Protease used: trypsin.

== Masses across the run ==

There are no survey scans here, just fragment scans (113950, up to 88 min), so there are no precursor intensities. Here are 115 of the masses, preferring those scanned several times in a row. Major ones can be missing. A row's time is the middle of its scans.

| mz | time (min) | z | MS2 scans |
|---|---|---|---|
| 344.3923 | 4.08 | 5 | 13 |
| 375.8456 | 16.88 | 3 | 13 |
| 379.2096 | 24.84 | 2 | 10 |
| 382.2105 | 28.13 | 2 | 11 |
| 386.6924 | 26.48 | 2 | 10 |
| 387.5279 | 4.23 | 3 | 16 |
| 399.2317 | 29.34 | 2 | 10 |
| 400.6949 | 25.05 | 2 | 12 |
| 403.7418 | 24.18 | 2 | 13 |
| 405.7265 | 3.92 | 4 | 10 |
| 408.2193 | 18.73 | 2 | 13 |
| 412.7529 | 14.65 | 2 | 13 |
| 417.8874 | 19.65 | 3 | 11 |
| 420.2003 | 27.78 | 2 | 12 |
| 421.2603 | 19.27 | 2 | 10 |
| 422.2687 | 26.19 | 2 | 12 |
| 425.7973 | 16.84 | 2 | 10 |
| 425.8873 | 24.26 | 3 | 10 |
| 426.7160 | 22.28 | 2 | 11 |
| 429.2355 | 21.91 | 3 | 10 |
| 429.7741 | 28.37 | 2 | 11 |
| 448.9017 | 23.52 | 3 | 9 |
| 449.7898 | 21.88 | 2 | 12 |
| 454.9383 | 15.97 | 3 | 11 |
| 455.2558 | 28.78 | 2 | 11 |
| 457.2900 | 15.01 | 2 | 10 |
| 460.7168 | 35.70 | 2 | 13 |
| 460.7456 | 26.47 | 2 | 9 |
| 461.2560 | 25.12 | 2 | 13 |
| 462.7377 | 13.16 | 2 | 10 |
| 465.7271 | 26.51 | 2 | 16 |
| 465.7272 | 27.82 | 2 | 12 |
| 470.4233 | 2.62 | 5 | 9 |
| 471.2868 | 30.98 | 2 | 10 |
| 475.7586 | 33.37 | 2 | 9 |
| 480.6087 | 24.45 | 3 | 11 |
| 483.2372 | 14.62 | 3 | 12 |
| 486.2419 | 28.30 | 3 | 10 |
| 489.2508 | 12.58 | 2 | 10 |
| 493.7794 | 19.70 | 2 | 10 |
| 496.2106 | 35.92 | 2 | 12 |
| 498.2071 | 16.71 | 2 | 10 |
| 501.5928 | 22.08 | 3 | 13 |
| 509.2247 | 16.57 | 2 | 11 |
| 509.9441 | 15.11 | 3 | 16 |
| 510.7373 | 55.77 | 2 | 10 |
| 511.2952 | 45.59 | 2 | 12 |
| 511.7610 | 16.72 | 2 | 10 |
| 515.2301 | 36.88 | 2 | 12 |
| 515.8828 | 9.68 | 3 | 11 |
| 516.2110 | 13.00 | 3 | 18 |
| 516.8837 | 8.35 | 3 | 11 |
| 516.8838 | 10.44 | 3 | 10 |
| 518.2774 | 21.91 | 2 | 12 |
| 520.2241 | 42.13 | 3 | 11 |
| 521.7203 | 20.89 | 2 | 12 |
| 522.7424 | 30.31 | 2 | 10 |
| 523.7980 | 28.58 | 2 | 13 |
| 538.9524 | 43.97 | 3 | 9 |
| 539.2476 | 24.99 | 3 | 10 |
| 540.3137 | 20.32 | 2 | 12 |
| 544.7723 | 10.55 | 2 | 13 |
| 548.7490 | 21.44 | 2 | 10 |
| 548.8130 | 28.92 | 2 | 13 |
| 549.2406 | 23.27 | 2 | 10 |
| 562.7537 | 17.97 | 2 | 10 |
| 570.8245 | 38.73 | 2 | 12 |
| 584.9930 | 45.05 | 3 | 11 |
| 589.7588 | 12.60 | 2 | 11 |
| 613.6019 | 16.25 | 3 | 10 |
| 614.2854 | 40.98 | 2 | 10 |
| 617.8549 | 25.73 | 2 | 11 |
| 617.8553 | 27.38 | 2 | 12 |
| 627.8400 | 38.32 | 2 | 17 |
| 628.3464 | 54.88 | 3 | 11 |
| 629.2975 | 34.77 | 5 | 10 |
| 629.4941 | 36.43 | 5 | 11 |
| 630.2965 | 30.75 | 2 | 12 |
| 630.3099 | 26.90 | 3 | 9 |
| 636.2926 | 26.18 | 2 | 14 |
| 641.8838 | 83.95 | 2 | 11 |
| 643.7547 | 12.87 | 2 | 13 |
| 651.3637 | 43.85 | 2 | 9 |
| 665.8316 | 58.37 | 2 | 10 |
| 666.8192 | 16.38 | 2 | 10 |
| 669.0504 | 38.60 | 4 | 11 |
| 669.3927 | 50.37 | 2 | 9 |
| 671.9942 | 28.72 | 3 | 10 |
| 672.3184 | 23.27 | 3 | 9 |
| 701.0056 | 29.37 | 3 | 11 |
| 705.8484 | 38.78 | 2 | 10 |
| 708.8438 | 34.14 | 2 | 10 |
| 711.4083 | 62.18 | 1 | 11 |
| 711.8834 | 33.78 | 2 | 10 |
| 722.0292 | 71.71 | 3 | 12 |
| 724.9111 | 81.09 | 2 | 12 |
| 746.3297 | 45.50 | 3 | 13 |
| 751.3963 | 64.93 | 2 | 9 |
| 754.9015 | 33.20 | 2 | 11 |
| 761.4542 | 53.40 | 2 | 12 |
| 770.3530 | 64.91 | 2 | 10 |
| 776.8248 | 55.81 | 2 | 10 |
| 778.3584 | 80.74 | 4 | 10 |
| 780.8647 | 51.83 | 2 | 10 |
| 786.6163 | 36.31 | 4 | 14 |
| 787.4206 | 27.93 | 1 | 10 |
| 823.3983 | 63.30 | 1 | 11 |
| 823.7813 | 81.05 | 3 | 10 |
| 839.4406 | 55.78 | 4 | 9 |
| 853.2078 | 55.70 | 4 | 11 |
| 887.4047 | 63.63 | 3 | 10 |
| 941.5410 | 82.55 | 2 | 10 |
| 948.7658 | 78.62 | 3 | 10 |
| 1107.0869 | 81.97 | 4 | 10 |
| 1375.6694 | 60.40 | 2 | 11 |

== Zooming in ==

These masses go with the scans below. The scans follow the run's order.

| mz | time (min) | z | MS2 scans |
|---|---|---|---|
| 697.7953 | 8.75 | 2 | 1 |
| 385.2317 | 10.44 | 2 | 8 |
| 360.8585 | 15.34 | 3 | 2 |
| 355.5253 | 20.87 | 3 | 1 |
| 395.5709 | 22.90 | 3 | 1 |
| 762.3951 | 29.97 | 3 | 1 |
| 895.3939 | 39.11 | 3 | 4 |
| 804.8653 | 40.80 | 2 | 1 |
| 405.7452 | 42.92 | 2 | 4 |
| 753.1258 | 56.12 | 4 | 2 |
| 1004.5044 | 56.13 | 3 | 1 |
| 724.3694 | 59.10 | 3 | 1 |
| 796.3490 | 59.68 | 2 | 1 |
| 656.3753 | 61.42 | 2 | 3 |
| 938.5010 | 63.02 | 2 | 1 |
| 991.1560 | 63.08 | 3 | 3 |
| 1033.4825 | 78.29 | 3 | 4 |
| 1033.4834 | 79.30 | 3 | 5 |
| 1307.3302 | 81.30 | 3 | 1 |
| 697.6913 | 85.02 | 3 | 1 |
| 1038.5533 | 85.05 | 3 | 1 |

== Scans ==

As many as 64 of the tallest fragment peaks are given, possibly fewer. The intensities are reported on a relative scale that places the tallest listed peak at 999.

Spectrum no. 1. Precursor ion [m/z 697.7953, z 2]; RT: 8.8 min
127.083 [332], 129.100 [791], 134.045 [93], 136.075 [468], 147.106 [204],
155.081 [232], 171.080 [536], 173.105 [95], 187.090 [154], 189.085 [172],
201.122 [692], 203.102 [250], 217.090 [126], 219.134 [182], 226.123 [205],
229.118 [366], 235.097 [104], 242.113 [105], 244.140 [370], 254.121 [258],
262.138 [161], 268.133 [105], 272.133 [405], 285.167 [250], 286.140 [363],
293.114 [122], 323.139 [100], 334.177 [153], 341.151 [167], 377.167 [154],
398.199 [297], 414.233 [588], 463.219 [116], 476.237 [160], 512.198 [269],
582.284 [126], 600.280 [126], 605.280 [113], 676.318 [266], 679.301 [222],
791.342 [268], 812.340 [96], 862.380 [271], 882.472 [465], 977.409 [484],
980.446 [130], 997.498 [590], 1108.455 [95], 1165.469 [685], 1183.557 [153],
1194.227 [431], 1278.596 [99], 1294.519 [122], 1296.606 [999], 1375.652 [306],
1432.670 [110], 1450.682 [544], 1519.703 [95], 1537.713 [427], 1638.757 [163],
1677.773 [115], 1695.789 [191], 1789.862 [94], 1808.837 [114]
Marked peaks:
201.122	a(2)
229.118	b(2)
262.138	y(2)
268.133	b(3)-18
286.140	b(3)
377.167	y(3)
476.237	y(4)
605.280	y(5)
676.318	y(6)
791.342	y(7)
862.380	y(8)
977.409	y(9)
1108.455	y(10)
1165.469	y(11)
1294.519	y(12)
Proposed peptides:
  VEGMDADAEVDDK at M+1 | high

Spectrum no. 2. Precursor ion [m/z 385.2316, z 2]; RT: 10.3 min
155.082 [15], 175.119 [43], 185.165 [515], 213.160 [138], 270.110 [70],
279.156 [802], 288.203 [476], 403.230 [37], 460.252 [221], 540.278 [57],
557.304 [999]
Marked peaks:
155.082	int. PG
175.119	y(1)
185.165	a(2)
213.160	b(2)
270.110	int. PGD
279.156	y(5)^2
288.203	y(2)
403.230	y(3)
460.252	y(4)
540.278	y(5)-17
557.304	y(5)
Proposed peptides:
  IVPGDLR | high

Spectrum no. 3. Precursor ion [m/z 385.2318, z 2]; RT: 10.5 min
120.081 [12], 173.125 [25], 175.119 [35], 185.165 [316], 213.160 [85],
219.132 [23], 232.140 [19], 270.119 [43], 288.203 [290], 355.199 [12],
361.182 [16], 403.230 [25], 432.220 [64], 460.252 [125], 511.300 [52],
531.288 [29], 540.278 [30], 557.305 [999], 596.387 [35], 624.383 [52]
Same precursor as scan 2 and at about the same time. The peaks in common include that scan's b(2), y(1), y(2), y(3), y(4) and y(5).
Marked peaks:
175.119	y(1)
185.165	a(2)
213.160	b(2)
288.203	y(2)
403.230	y(3)
460.252	y(4)
540.278	y(5)-17
557.305	y(5)
Proposed peptides:
  IVPGDLR | high

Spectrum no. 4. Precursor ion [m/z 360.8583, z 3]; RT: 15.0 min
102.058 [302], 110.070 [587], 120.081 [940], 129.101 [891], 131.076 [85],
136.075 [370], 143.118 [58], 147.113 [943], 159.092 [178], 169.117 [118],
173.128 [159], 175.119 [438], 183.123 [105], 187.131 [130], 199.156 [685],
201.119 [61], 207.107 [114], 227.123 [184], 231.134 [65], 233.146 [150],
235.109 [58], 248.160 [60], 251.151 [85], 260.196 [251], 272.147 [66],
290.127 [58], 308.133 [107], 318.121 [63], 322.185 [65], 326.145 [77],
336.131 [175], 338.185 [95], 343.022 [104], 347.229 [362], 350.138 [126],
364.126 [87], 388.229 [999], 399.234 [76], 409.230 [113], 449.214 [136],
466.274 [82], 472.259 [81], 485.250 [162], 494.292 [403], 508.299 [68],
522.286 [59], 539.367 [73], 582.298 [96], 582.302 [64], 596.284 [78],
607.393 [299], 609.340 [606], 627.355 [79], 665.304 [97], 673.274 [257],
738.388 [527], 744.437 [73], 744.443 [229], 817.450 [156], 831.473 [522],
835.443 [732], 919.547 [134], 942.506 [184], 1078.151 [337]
Marked peaks:
110.070	immonium H
120.081	immonium F
129.101	y(1)-18
147.113	y(1)
260.196	y(2)
308.133	a(3)
326.145	int. TSH
338.185	int. SHL
347.229	y(3)
485.250	int. SHLF
494.292	y(4)
607.393	y(5)
744.443	y(6)
831.473	y(7)
Proposed peptides:
  M(ox)TSHLFSLK at M+1 | high

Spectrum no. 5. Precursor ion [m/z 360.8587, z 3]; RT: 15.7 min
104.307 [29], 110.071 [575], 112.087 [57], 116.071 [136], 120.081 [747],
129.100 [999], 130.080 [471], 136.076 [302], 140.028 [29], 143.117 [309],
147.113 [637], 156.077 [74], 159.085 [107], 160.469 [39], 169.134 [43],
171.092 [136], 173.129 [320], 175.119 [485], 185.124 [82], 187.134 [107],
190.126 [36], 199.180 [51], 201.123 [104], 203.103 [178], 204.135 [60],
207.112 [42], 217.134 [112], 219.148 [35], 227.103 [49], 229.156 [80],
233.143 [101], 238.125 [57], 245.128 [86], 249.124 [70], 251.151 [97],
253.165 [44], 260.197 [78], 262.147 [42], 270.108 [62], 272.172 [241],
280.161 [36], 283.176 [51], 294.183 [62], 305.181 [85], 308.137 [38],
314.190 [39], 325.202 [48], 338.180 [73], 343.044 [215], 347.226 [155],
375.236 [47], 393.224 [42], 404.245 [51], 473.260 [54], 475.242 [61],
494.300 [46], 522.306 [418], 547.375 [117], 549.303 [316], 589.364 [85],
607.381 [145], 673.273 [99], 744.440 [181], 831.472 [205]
Marked peaks:
110.071	immonium H
120.081	immonium F
147.113	y(1)
260.197	y(2)
338.180	int. SHL
347.226	y(3)
494.300	y(4)
607.381	y(5)
744.440	y(6)
831.472	y(7)
Proposed peptides:
  M(ox)TSHLFSLK at M+1 | high

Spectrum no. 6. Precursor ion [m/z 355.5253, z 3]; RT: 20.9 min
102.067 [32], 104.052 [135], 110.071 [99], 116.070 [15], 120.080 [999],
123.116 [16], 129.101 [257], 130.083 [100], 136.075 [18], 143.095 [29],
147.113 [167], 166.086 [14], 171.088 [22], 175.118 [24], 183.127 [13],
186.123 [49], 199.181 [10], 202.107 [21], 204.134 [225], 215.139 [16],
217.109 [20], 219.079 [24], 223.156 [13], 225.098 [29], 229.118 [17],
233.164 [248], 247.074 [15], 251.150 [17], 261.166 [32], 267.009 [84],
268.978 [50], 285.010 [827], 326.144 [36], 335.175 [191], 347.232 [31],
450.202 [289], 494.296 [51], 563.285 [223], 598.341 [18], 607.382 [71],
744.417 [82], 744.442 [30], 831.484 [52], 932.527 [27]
Marked peaks:
104.052	immonium M
110.071	immonium H
120.080	immonium F
129.101	y(1)-18
147.113	y(1)
347.232	y(3)
494.296	y(4)
607.382	y(5)
744.442	y(6)
831.484	y(7)
932.527	y(8)
Proposed peptides:
  MTSHLFSLK at M+1 | high

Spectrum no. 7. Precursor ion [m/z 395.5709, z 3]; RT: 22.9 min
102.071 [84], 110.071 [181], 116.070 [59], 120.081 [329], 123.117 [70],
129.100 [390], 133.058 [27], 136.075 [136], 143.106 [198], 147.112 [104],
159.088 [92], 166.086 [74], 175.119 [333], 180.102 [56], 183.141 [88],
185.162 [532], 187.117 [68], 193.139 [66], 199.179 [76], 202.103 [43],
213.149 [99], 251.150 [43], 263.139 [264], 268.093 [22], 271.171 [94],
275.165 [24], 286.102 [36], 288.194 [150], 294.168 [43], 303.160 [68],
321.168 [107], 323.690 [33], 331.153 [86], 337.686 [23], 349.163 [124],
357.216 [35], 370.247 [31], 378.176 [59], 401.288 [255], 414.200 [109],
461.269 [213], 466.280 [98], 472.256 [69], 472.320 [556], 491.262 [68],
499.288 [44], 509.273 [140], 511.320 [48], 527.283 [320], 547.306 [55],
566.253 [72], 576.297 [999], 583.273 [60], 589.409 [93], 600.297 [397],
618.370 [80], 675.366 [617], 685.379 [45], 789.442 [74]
Marked peaks:
175.119	y(1)
271.171	y(2)-17
357.216	b(3)
401.288	y(3)
472.256	y(8)^2
472.320	y(4)
583.273	b(5)-17
600.297	b(5)
Proposed peptides:
  KIDQDIALIR | high

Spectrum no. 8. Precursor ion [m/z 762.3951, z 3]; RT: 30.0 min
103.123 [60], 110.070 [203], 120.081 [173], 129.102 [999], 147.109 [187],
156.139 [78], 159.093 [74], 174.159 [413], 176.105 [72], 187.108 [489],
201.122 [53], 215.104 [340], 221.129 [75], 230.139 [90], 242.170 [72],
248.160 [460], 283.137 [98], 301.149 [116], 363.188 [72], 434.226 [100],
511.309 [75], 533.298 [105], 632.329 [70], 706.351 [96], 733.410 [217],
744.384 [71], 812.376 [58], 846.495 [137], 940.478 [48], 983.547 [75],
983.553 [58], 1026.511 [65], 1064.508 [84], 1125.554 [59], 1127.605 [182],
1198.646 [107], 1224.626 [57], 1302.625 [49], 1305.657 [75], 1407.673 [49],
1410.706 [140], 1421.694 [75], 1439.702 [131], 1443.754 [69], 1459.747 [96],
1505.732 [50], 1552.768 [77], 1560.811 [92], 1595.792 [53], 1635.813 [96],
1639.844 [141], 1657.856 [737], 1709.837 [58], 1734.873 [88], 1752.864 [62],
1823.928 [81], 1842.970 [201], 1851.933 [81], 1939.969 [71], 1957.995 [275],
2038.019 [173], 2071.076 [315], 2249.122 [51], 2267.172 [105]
Marked peaks:
110.070	immonium H
120.081	immonium F
129.102	y(1)-18
187.108	a(2)
201.122	int. TV
215.104	b(2)
248.160	y(2)
301.149	int. DGK
363.188	y(3)
434.226	y(4)
533.298	y(5)
733.410	y(7)
846.495	y(8)
940.478	b(9)
983.553	y(9)
1127.605	y(11)
1198.646	y(12)
1302.625	b(13)
1421.694	b(14)-18
1439.702	b(14)
1459.747	y(14)
1552.768	b(15)
1560.811	y(15)
1635.813	b(16)-18
1639.844	y(16)-18
1657.856	y(16)
1734.873	b(17)-18
1752.864	b(17)
1842.970	y(18)
1851.933	b(18)
1939.969	y(19)-18
1957.995	y(19)
2038.019	b(20)
2071.076	y(20)
Proposed peptides:
  DVIDGKPTNFAGSHLTVVADTK | high

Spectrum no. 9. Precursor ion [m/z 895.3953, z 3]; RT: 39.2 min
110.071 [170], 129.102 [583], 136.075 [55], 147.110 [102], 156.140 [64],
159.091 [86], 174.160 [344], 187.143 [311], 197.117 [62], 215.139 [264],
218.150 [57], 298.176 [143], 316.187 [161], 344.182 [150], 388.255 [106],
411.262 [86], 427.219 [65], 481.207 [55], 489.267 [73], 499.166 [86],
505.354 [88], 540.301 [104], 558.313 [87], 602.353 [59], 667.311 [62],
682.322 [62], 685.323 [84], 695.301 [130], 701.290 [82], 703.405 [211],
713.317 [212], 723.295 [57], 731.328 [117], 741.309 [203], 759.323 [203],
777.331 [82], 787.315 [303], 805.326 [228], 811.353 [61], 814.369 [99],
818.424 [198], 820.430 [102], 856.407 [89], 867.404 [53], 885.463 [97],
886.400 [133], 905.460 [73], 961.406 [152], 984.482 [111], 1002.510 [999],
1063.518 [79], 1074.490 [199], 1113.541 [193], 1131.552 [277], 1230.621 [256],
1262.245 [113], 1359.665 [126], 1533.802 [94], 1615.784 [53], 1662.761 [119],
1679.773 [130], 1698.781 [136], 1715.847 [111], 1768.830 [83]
Marked peaks: none
Proposed peptides: no confident match

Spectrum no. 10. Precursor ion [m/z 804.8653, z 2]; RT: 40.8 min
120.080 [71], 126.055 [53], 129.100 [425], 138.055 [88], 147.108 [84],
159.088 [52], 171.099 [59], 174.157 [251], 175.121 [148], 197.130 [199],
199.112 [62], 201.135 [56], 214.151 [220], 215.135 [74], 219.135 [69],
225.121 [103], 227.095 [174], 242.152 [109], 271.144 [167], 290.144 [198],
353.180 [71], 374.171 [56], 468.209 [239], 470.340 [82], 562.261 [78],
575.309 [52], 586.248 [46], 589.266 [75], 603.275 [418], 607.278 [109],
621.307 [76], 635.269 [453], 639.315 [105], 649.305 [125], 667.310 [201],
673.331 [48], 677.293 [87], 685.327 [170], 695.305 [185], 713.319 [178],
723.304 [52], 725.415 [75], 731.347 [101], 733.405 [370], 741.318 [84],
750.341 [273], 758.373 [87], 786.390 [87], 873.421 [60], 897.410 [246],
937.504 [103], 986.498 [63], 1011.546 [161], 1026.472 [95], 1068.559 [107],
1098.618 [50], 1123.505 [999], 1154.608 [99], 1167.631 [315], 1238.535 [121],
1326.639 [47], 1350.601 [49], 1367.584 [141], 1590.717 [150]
Marked peaks:
120.080	immonium F
175.121	y(1)
214.151	a(2)
225.121	b(2)-17
242.152	b(2)
290.144	y(2)
353.180	b(3)-18
374.171	int. PEF
468.209	b(4)-18
562.261	y(9)^2
586.248	y(5)-17
603.275	y(5)
750.341	y(6)
897.410	y(7)
1026.472	y(8)
1123.505	y(9)
1238.535	y(10)
1367.584	y(11)
Proposed peptides:
  QLEDPEFFPTDDR | high

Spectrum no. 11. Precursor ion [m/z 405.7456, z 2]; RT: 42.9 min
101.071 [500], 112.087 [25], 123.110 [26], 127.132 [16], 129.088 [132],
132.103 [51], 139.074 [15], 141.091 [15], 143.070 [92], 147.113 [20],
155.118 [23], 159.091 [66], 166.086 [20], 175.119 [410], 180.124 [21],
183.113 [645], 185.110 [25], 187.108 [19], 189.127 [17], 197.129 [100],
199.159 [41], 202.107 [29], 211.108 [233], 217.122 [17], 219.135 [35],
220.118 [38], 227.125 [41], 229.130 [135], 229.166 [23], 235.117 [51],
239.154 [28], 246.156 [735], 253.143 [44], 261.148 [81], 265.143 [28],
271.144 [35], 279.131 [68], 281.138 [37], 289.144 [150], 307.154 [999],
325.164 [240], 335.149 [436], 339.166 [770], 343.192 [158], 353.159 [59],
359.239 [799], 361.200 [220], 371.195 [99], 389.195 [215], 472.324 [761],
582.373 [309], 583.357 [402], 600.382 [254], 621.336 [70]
Marked peaks:
101.071	immonium Q
112.087	immonium R-17
175.119	y(1)
183.113	a(2)
211.108	b(2)
229.130	y(2)-17
246.156	y(2)
339.166	b(3)
359.239	y(3)
472.324	y(4)
583.357	y(5)-17
600.382	y(5)
Proposed peptides:
  (pyro)-QVQLLAR | fairly high
  (pyro)-QVQLIAR | very low
I/L variants: identical fragment masses.

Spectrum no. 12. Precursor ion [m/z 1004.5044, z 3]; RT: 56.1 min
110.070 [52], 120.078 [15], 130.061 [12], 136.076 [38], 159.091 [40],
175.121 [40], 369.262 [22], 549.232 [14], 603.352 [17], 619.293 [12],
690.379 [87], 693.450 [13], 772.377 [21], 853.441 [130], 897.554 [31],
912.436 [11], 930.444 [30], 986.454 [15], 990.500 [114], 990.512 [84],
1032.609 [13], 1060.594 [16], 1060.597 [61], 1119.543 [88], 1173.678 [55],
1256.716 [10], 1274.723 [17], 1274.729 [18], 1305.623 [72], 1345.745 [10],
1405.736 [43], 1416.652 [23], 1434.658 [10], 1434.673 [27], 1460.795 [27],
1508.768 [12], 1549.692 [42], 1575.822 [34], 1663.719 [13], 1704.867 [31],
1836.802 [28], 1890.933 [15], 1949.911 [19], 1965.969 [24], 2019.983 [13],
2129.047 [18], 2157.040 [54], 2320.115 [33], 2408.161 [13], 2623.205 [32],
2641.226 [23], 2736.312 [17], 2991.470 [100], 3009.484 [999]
Marked peaks:
110.070	immonium H
136.076	immonium Y
159.091	immonium W
175.121	y(1)
369.262	b(3)
603.352	y(5)
690.379	y(6)
693.450	b(6)
853.441	y(7)
990.500	y(8)
1060.594	b(9)
1119.543	y(9)
1173.678	b(10)
1256.716	b(11)-18
1274.723	b(11)
1305.623	y(10)
1345.745	b(12)
1416.652	y(11)-18
1434.658	y(11)
1460.795	b(13)
1549.692	y(12)
1575.822	b(14)
1704.867	b(15)
1836.802	y(15)
1890.933	b(16)
1949.911	y(16)
2019.983	b(17)
2129.047	a(18)
2157.040	b(18)
2320.115	b(19)
2623.205	b(22)
2641.226	y(22)
2736.312	b(23)
3009.484	p
Proposed peptides:
  LVRPQVFGYITADDEWEHYSSELVR at M+2 | high

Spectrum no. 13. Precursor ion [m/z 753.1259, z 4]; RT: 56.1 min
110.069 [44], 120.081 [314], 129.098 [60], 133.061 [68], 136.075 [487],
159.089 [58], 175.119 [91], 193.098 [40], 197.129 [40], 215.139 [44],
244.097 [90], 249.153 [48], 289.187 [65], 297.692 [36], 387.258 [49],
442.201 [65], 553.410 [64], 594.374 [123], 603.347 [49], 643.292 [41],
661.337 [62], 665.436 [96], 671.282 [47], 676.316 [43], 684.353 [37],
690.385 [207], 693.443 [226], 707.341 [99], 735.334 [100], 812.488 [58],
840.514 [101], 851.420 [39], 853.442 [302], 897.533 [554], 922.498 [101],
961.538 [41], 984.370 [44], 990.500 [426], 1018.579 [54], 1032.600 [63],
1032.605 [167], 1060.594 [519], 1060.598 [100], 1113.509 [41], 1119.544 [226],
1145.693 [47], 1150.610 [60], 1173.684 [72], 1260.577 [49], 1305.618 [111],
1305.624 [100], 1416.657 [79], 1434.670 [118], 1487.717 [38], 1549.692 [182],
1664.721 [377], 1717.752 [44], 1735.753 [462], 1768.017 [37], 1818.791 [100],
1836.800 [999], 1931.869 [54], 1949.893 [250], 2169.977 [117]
Marked peaks:
120.081	immonium F
136.075	immonium Y
159.089	immonium W
175.119	y(1)
197.129	int. IT-18
215.139	int. IT
297.692	b(5)^2
594.374	b(5)
603.347	y(5)
690.385	y(6)
693.443	b(6)
840.514	b(7)
853.442	y(7)
897.533	b(8)
990.500	y(8)
1032.600	a(9)
1060.594	b(9)
1119.544	y(9)
1173.684	b(10)
1305.624	y(10)
1416.657	y(11)-18
1434.670	y(11)
1549.692	y(12)
1664.721	y(13)
1717.752	y(14)-18
1735.753	y(14)
1818.791	y(15)-18
1836.800	y(15)
1931.869	y(16)-18
1949.893	y(16)
2169.977	y(18)
Proposed peptides:
  LVRPQVFGYITADDEWEHYSSELVR | high

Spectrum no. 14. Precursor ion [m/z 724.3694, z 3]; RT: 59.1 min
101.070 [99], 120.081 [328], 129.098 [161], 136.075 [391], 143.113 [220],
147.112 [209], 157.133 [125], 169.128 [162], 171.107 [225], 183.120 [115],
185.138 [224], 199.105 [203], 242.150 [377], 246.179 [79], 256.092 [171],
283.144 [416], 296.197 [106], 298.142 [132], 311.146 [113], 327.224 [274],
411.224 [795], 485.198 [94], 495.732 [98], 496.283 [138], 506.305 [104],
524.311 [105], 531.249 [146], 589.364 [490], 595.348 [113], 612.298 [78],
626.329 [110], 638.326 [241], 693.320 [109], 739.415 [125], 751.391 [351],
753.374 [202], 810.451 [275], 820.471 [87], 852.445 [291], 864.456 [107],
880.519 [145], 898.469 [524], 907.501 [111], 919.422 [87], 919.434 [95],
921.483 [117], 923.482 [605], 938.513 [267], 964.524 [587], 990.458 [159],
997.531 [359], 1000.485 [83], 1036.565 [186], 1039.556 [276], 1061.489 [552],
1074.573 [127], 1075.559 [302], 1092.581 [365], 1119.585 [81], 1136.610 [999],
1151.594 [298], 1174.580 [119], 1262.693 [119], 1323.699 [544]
Marked peaks:
120.081	immonium F
136.075	immonium Y
147.112	y(1)
246.179	y(2)
298.142	int. PEA
311.146	y(5)-17^2
495.732	b(9)^2
531.249	b(10)^2
638.326	y(5)
693.320	b(6)
751.391	y(6)
852.445	y(15)-18^2
898.469	y(7)
919.422	b(8)
990.458	b(9)
997.531	y(8)
1061.489	b(10)
1174.580	b(11)
Proposed peptides:
  STNFKDPEAAIVFINDYVK | high

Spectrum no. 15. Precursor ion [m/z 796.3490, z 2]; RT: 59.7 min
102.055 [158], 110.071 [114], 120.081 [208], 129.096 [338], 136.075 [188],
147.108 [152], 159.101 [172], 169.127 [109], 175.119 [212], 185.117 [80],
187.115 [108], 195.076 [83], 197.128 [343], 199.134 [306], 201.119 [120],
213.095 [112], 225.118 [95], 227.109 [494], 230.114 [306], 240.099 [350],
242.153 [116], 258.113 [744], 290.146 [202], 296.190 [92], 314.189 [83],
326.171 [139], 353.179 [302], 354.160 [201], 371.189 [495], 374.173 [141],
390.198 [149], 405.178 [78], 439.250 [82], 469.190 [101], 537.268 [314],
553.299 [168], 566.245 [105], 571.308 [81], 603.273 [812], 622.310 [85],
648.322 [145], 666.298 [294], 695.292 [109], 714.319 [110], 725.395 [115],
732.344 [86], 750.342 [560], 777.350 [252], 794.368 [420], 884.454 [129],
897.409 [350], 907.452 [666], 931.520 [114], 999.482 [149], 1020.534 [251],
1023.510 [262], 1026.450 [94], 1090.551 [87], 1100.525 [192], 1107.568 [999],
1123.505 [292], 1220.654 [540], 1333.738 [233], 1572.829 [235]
Relative to scan 10, this peptide measures about 17.03 Da lighter. The peaks in common include that scan's y(1), y(2), y(5), y(6), y(7), y(8) and y(9).
Marked peaks:
102.055	immonium E
120.081	immonium F
175.119	y(1)
197.128	a(2)
290.146	y(2)
326.171	a(3)
374.173	int. PEF
469.190	b(4)
566.245	b(5)
603.273	y(5)
695.292	b(6)
750.342	y(6)
897.409	y(7)
1026.450	y(8)
1123.505	y(9)
Proposed peptides:
  (pyro)-QLEDPEFFPTDDR | high

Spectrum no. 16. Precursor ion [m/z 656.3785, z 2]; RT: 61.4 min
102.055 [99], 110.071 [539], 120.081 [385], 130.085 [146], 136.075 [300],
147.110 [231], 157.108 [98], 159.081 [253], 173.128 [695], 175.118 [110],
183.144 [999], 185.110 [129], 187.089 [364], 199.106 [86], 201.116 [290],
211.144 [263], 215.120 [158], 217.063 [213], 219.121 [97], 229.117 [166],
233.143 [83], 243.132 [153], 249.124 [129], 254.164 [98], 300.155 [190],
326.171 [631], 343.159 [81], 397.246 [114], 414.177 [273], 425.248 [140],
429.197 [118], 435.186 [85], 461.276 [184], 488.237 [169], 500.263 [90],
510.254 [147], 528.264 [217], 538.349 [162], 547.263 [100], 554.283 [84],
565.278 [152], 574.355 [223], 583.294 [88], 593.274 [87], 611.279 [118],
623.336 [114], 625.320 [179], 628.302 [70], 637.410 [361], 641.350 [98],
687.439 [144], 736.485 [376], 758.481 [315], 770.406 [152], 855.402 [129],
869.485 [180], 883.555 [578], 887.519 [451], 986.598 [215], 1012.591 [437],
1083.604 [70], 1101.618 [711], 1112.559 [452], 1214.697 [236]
Marked peaks:
102.055	immonium E
130.085	y(1)-17
147.110	y(1)
211.144	b(2)
300.155	int. VEA
326.171	b(3)
461.276	y(4)
554.283	b(5)
574.355	y(5)
625.320	b(6)
687.439	y(6)
758.481	y(7)
887.519	y(8)
986.598	y(9)
1083.604	y(10)-18
1101.618	y(10)
1214.697	y(11)
Proposed peptides:
  PLDVEAIINTVK | high

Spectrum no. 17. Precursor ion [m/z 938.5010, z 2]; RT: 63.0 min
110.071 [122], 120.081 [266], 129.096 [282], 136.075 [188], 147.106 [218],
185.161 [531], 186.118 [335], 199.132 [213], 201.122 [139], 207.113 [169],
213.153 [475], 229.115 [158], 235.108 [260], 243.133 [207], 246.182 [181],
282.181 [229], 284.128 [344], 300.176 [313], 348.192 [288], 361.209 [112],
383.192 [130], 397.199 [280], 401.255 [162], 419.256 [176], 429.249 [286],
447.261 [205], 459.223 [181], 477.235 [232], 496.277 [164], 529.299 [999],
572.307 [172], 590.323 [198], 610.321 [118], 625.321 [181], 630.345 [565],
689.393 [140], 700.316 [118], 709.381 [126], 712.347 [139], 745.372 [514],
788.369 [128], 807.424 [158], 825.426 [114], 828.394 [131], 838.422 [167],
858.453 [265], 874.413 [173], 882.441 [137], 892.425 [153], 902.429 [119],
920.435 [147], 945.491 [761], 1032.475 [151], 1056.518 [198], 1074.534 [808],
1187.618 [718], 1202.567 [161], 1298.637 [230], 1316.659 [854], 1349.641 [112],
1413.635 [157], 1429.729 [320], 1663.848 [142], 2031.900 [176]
Marked peaks:
120.081	immonium F
201.122	int. SI
207.113	int. SF-28
235.108	int. SF
243.133	int. IE
246.182	y(2)
282.181	b(3)-18
348.192	int. SFI
361.209	y(3)
383.192	int. PADV
429.249	b(4)-18
447.261	b(4)
477.235	int. SFIE
529.299	y(5)
630.345	y(6)
689.393	b(6)
745.372	y(7)
858.453	y(8)
945.491	y(9)
1056.518	y(10)-18
1074.534	y(10)
1187.618	y(11)
1316.659	y(12)
1663.848	y(15)
Proposed peptides:
  LVSFIELESIDTPADVK | high

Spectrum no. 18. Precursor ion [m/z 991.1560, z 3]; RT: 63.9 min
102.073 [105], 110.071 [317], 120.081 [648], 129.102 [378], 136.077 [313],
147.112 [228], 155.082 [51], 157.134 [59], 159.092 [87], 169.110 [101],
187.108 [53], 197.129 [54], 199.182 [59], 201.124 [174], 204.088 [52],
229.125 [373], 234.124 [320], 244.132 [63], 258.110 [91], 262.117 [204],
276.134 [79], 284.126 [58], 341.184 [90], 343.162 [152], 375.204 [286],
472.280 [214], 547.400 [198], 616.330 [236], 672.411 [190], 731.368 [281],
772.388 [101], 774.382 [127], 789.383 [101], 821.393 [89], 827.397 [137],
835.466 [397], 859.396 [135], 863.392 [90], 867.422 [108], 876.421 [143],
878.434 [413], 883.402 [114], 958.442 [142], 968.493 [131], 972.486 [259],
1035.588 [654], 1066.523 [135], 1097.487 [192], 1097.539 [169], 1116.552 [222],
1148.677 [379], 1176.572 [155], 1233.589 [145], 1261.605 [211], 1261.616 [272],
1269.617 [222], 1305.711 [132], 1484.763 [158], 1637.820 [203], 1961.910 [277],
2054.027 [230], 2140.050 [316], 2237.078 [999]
Marked peaks: none
Proposed peptides: no reliable match

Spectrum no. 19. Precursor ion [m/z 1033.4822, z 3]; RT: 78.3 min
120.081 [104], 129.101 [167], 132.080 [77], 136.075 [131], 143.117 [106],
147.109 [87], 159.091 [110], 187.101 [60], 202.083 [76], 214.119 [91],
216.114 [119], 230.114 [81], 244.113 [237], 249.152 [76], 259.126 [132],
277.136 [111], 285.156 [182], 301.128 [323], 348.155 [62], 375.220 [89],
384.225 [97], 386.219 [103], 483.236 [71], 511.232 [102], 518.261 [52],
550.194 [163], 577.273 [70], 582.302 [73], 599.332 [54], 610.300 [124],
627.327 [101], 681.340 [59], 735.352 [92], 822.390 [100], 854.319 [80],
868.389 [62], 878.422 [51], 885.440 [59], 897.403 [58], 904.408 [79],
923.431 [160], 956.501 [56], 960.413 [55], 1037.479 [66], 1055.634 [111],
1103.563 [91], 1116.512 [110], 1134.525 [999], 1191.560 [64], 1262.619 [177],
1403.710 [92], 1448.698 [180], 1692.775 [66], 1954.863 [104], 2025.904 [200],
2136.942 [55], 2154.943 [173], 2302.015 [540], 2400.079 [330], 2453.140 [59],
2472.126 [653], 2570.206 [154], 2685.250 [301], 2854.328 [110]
Marked peaks:
120.081	immonium F
129.101	y(1)-18
159.091	immonium W
214.119	int. NV
216.114	a(2)
259.126	y(2)-17
285.156	int. GIN
301.128	b(3)
348.155	int. FEA
375.220	y(3)
384.225	int. GINV
511.232	b(5)-17
577.273	y(5)
599.332	a(6)
610.300	b(6)-17
627.327	b(6)
681.340	b(7)-17
735.352	y(7)
822.390	y(8)
904.408	y(16)^2
923.431	y(9)
1037.479	y(10)
1116.512	y(11)-18
1134.525	y(11)
1262.619	y(12)
1448.698	y(13)
1692.775	y(15)
1954.863	y(17)
2025.904	y(18)
2136.942	y(19)-18
2154.943	y(19)
2302.015	y(20)
2472.126	y(22)
2685.250	y(24)
Proposed peptides:
  GWGINVAVFEAFDEDWKPNTSGTSDVEK | high

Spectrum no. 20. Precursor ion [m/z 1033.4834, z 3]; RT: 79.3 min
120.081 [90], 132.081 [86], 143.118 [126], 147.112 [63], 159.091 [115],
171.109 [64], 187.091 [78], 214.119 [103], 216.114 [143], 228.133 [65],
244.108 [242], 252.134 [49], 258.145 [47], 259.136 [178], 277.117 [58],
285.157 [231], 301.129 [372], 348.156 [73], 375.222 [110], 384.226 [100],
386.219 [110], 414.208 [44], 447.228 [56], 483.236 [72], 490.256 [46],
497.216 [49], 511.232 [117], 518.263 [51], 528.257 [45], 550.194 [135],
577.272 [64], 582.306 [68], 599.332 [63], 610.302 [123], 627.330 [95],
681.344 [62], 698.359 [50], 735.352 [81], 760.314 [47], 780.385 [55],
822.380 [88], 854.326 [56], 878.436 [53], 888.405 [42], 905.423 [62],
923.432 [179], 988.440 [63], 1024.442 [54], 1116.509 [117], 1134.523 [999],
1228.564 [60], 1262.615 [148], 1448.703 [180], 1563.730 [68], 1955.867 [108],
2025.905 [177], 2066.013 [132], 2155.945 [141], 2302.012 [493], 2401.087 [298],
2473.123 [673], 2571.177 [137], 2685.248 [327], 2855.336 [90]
The same precursor as scan 19. Recurring here: that scan's y(8), y(9), y(11), y(12), y(13), y(18), y(20) and y(24).
Marked peaks:
120.081	immonium F
147.112	y(1)
159.091	immonium W
214.119	int. NV
216.114	a(2)
228.133	int. IN
244.108	b(2)
258.145	y(2)-18
277.117	int. FE
285.157	int. GIN
301.129	b(3)
348.156	int. FEA
375.222	y(3)
384.226	int. GINV
386.219	a(4)
414.208	b(4)
490.256	y(4)
511.232	b(5)-17
528.257	b(5)
599.332	a(6)
610.302	b(6)-17
627.330	b(6)
681.344	b(7)-17
698.359	b(7)
735.352	y(7)
822.380	y(8)
905.423	y(9)-18
923.432	y(9)
1116.509	y(11)-18
1134.523	y(11)
1262.615	y(12)
1448.703	y(13)
1563.730	y(14)
2025.905	y(18)
2302.012	y(20)
2401.087	y(21)
2571.177	y(23)
2685.248	y(24)
2855.336	y(26)
Proposed peptides:
  GWGINVAVFEAFDEDWKPNTSGTSDVEK | high

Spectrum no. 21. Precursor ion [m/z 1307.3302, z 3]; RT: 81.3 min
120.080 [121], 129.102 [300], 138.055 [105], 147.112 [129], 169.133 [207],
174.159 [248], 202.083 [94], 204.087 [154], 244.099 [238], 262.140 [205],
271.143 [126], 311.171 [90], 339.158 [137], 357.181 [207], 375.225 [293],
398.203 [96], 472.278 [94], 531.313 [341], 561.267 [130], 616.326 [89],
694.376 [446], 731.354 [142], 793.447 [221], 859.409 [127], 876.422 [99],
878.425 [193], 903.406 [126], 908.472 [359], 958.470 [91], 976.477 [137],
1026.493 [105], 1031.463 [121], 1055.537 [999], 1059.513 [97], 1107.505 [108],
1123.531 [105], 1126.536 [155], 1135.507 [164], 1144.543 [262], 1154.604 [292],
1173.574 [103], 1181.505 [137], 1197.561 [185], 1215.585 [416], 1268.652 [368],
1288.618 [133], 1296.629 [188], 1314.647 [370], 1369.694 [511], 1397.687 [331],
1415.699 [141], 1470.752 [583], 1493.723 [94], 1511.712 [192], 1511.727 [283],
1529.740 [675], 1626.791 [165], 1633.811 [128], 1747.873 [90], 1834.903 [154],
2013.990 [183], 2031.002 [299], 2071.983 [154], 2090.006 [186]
Marked peaks:
120.080	immonium F
129.102	y(1)-18
147.112	y(1)
202.083	int. SN
262.140	y(2)
311.171	int. NPV
375.225	y(3)
398.203	int. NPVS
531.313	y(5)
561.267	int. PVSNY
694.376	y(6)
793.447	y(7)
908.472	y(8)
958.470	y(17)-18^2
1055.537	y(9)
1123.531	y(20)^2
1154.604	y(10)
1268.652	y(11)
1369.694	y(12)
1397.687	y(25)^2
1470.752	y(13)
1633.811	y(14)
1747.873	y(15)
1834.903	y(16)
2013.990	y(18)-17
2031.002	y(18)
Proposed peptides:
  FVKENLFFTHQLAVTNPVSNYTTNVFDVYGVIDK | high

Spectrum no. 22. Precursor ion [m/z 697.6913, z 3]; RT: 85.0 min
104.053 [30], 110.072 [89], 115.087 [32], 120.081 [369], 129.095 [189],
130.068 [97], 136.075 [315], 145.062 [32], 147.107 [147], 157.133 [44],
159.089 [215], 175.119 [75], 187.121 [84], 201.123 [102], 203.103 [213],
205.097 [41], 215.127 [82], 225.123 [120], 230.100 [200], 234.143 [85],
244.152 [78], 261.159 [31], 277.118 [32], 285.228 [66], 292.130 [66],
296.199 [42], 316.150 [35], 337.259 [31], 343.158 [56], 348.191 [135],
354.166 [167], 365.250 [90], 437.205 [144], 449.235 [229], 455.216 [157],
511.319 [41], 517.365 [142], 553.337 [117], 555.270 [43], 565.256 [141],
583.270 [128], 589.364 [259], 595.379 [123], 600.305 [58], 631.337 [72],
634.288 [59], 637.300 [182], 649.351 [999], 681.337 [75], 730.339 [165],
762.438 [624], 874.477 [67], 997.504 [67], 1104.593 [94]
Marked peaks:
120.081	immonium F
145.062	int. GS
201.123	int. SL
205.097	int. FG
225.123	b(2)
234.143	y(2)
292.130	int. FGS
316.150	int. SLD
348.191	y(3)
354.166	b(3)
437.205	b(4)-18
449.235	y(4)
455.216	b(4)
565.256	b(5)-18
583.270	b(5)
631.337	y(6)-18
649.351	y(6)
730.339	b(6)
762.438	y(7)
1104.593	y(10)
Proposed peptides:
  (pyro)-QIETQFGSLDNLISLTNSK | high

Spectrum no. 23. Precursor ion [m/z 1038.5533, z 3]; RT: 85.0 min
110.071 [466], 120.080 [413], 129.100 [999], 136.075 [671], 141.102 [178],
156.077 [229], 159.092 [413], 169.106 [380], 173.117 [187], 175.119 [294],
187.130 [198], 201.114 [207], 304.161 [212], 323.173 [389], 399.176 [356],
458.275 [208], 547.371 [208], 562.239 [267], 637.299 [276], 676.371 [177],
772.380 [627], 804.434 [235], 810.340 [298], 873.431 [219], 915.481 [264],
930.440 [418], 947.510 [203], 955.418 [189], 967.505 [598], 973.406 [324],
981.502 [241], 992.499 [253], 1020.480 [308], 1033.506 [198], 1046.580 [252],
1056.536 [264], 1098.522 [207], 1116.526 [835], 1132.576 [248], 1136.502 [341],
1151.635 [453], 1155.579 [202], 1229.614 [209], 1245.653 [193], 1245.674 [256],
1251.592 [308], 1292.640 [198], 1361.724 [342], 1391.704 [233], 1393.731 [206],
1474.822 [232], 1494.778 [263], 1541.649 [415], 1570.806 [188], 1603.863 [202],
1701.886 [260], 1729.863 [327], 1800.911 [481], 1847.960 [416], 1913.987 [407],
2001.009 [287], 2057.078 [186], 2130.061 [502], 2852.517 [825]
Marked peaks:
110.071	immonium H
120.080	immonium F
136.075	immonium Y
175.119	y(1)
458.275	y(4)
676.371	y(6)
804.434	y(7)
915.481	b(16)-18^2
967.505	y(8)
1151.635	y(10)
1155.579	b(10)
1292.640	b(11)
1391.704	b(12)
1393.731	y(12)
1494.778	y(13)
1701.886	b(15)-17
1847.960	b(16)
2057.078	b(18)-17
2852.517	y(25)
Proposed peptides:
  MKPEVEQELAHVLLTELLAYQFASPVR at M+2 | high

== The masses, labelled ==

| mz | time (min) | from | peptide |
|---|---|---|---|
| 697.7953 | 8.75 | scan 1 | VEGMDADAEVDDK at M+1 |
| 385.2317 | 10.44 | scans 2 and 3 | IVPGDLR |
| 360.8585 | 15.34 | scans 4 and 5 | M(ox)TSHLFSLK at M+1 |
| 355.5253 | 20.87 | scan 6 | MTSHLFSLK at M+1 |
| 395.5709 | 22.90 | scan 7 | KIDQDIALIR |
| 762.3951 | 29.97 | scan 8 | DVIDGKPTNFAGSHLTVVADTK |
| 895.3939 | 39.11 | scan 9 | unlabelled |
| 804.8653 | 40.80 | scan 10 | QLEDPEFFPTDDR |
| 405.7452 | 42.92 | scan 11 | (pyro)-QVQLLAR |
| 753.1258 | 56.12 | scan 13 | LVRPQVFGYITADDEWEHYSSELVR |
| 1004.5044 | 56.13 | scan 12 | LVRPQVFGYITADDEWEHYSSELVR at M+2 |
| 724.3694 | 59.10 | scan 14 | STNFKDPEAAIVFINDYVK |
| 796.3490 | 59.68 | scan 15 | (pyro)-QLEDPEFFPTDDR |
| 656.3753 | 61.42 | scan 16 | PLDVEAIINTVK |
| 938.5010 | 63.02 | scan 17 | LVSFIELESIDTPADVK |
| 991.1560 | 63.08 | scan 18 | unlabelled |
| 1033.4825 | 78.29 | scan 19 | GWGINVAVFEAFDEDWKPNTSGTSDVEK |
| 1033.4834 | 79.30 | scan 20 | GWGINVAVFEAFDEDWKPNTSGTSDVEK |
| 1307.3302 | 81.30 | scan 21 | FVKENLFFTHQLAVTNPVSNYTTNVFDVYGVIDK |
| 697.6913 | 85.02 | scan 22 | (pyro)-QIETQFGSLDNLISLTNSK |
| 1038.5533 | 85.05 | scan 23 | MKPEVEQELAHVLLTELLAYQFASPVR at M+2 |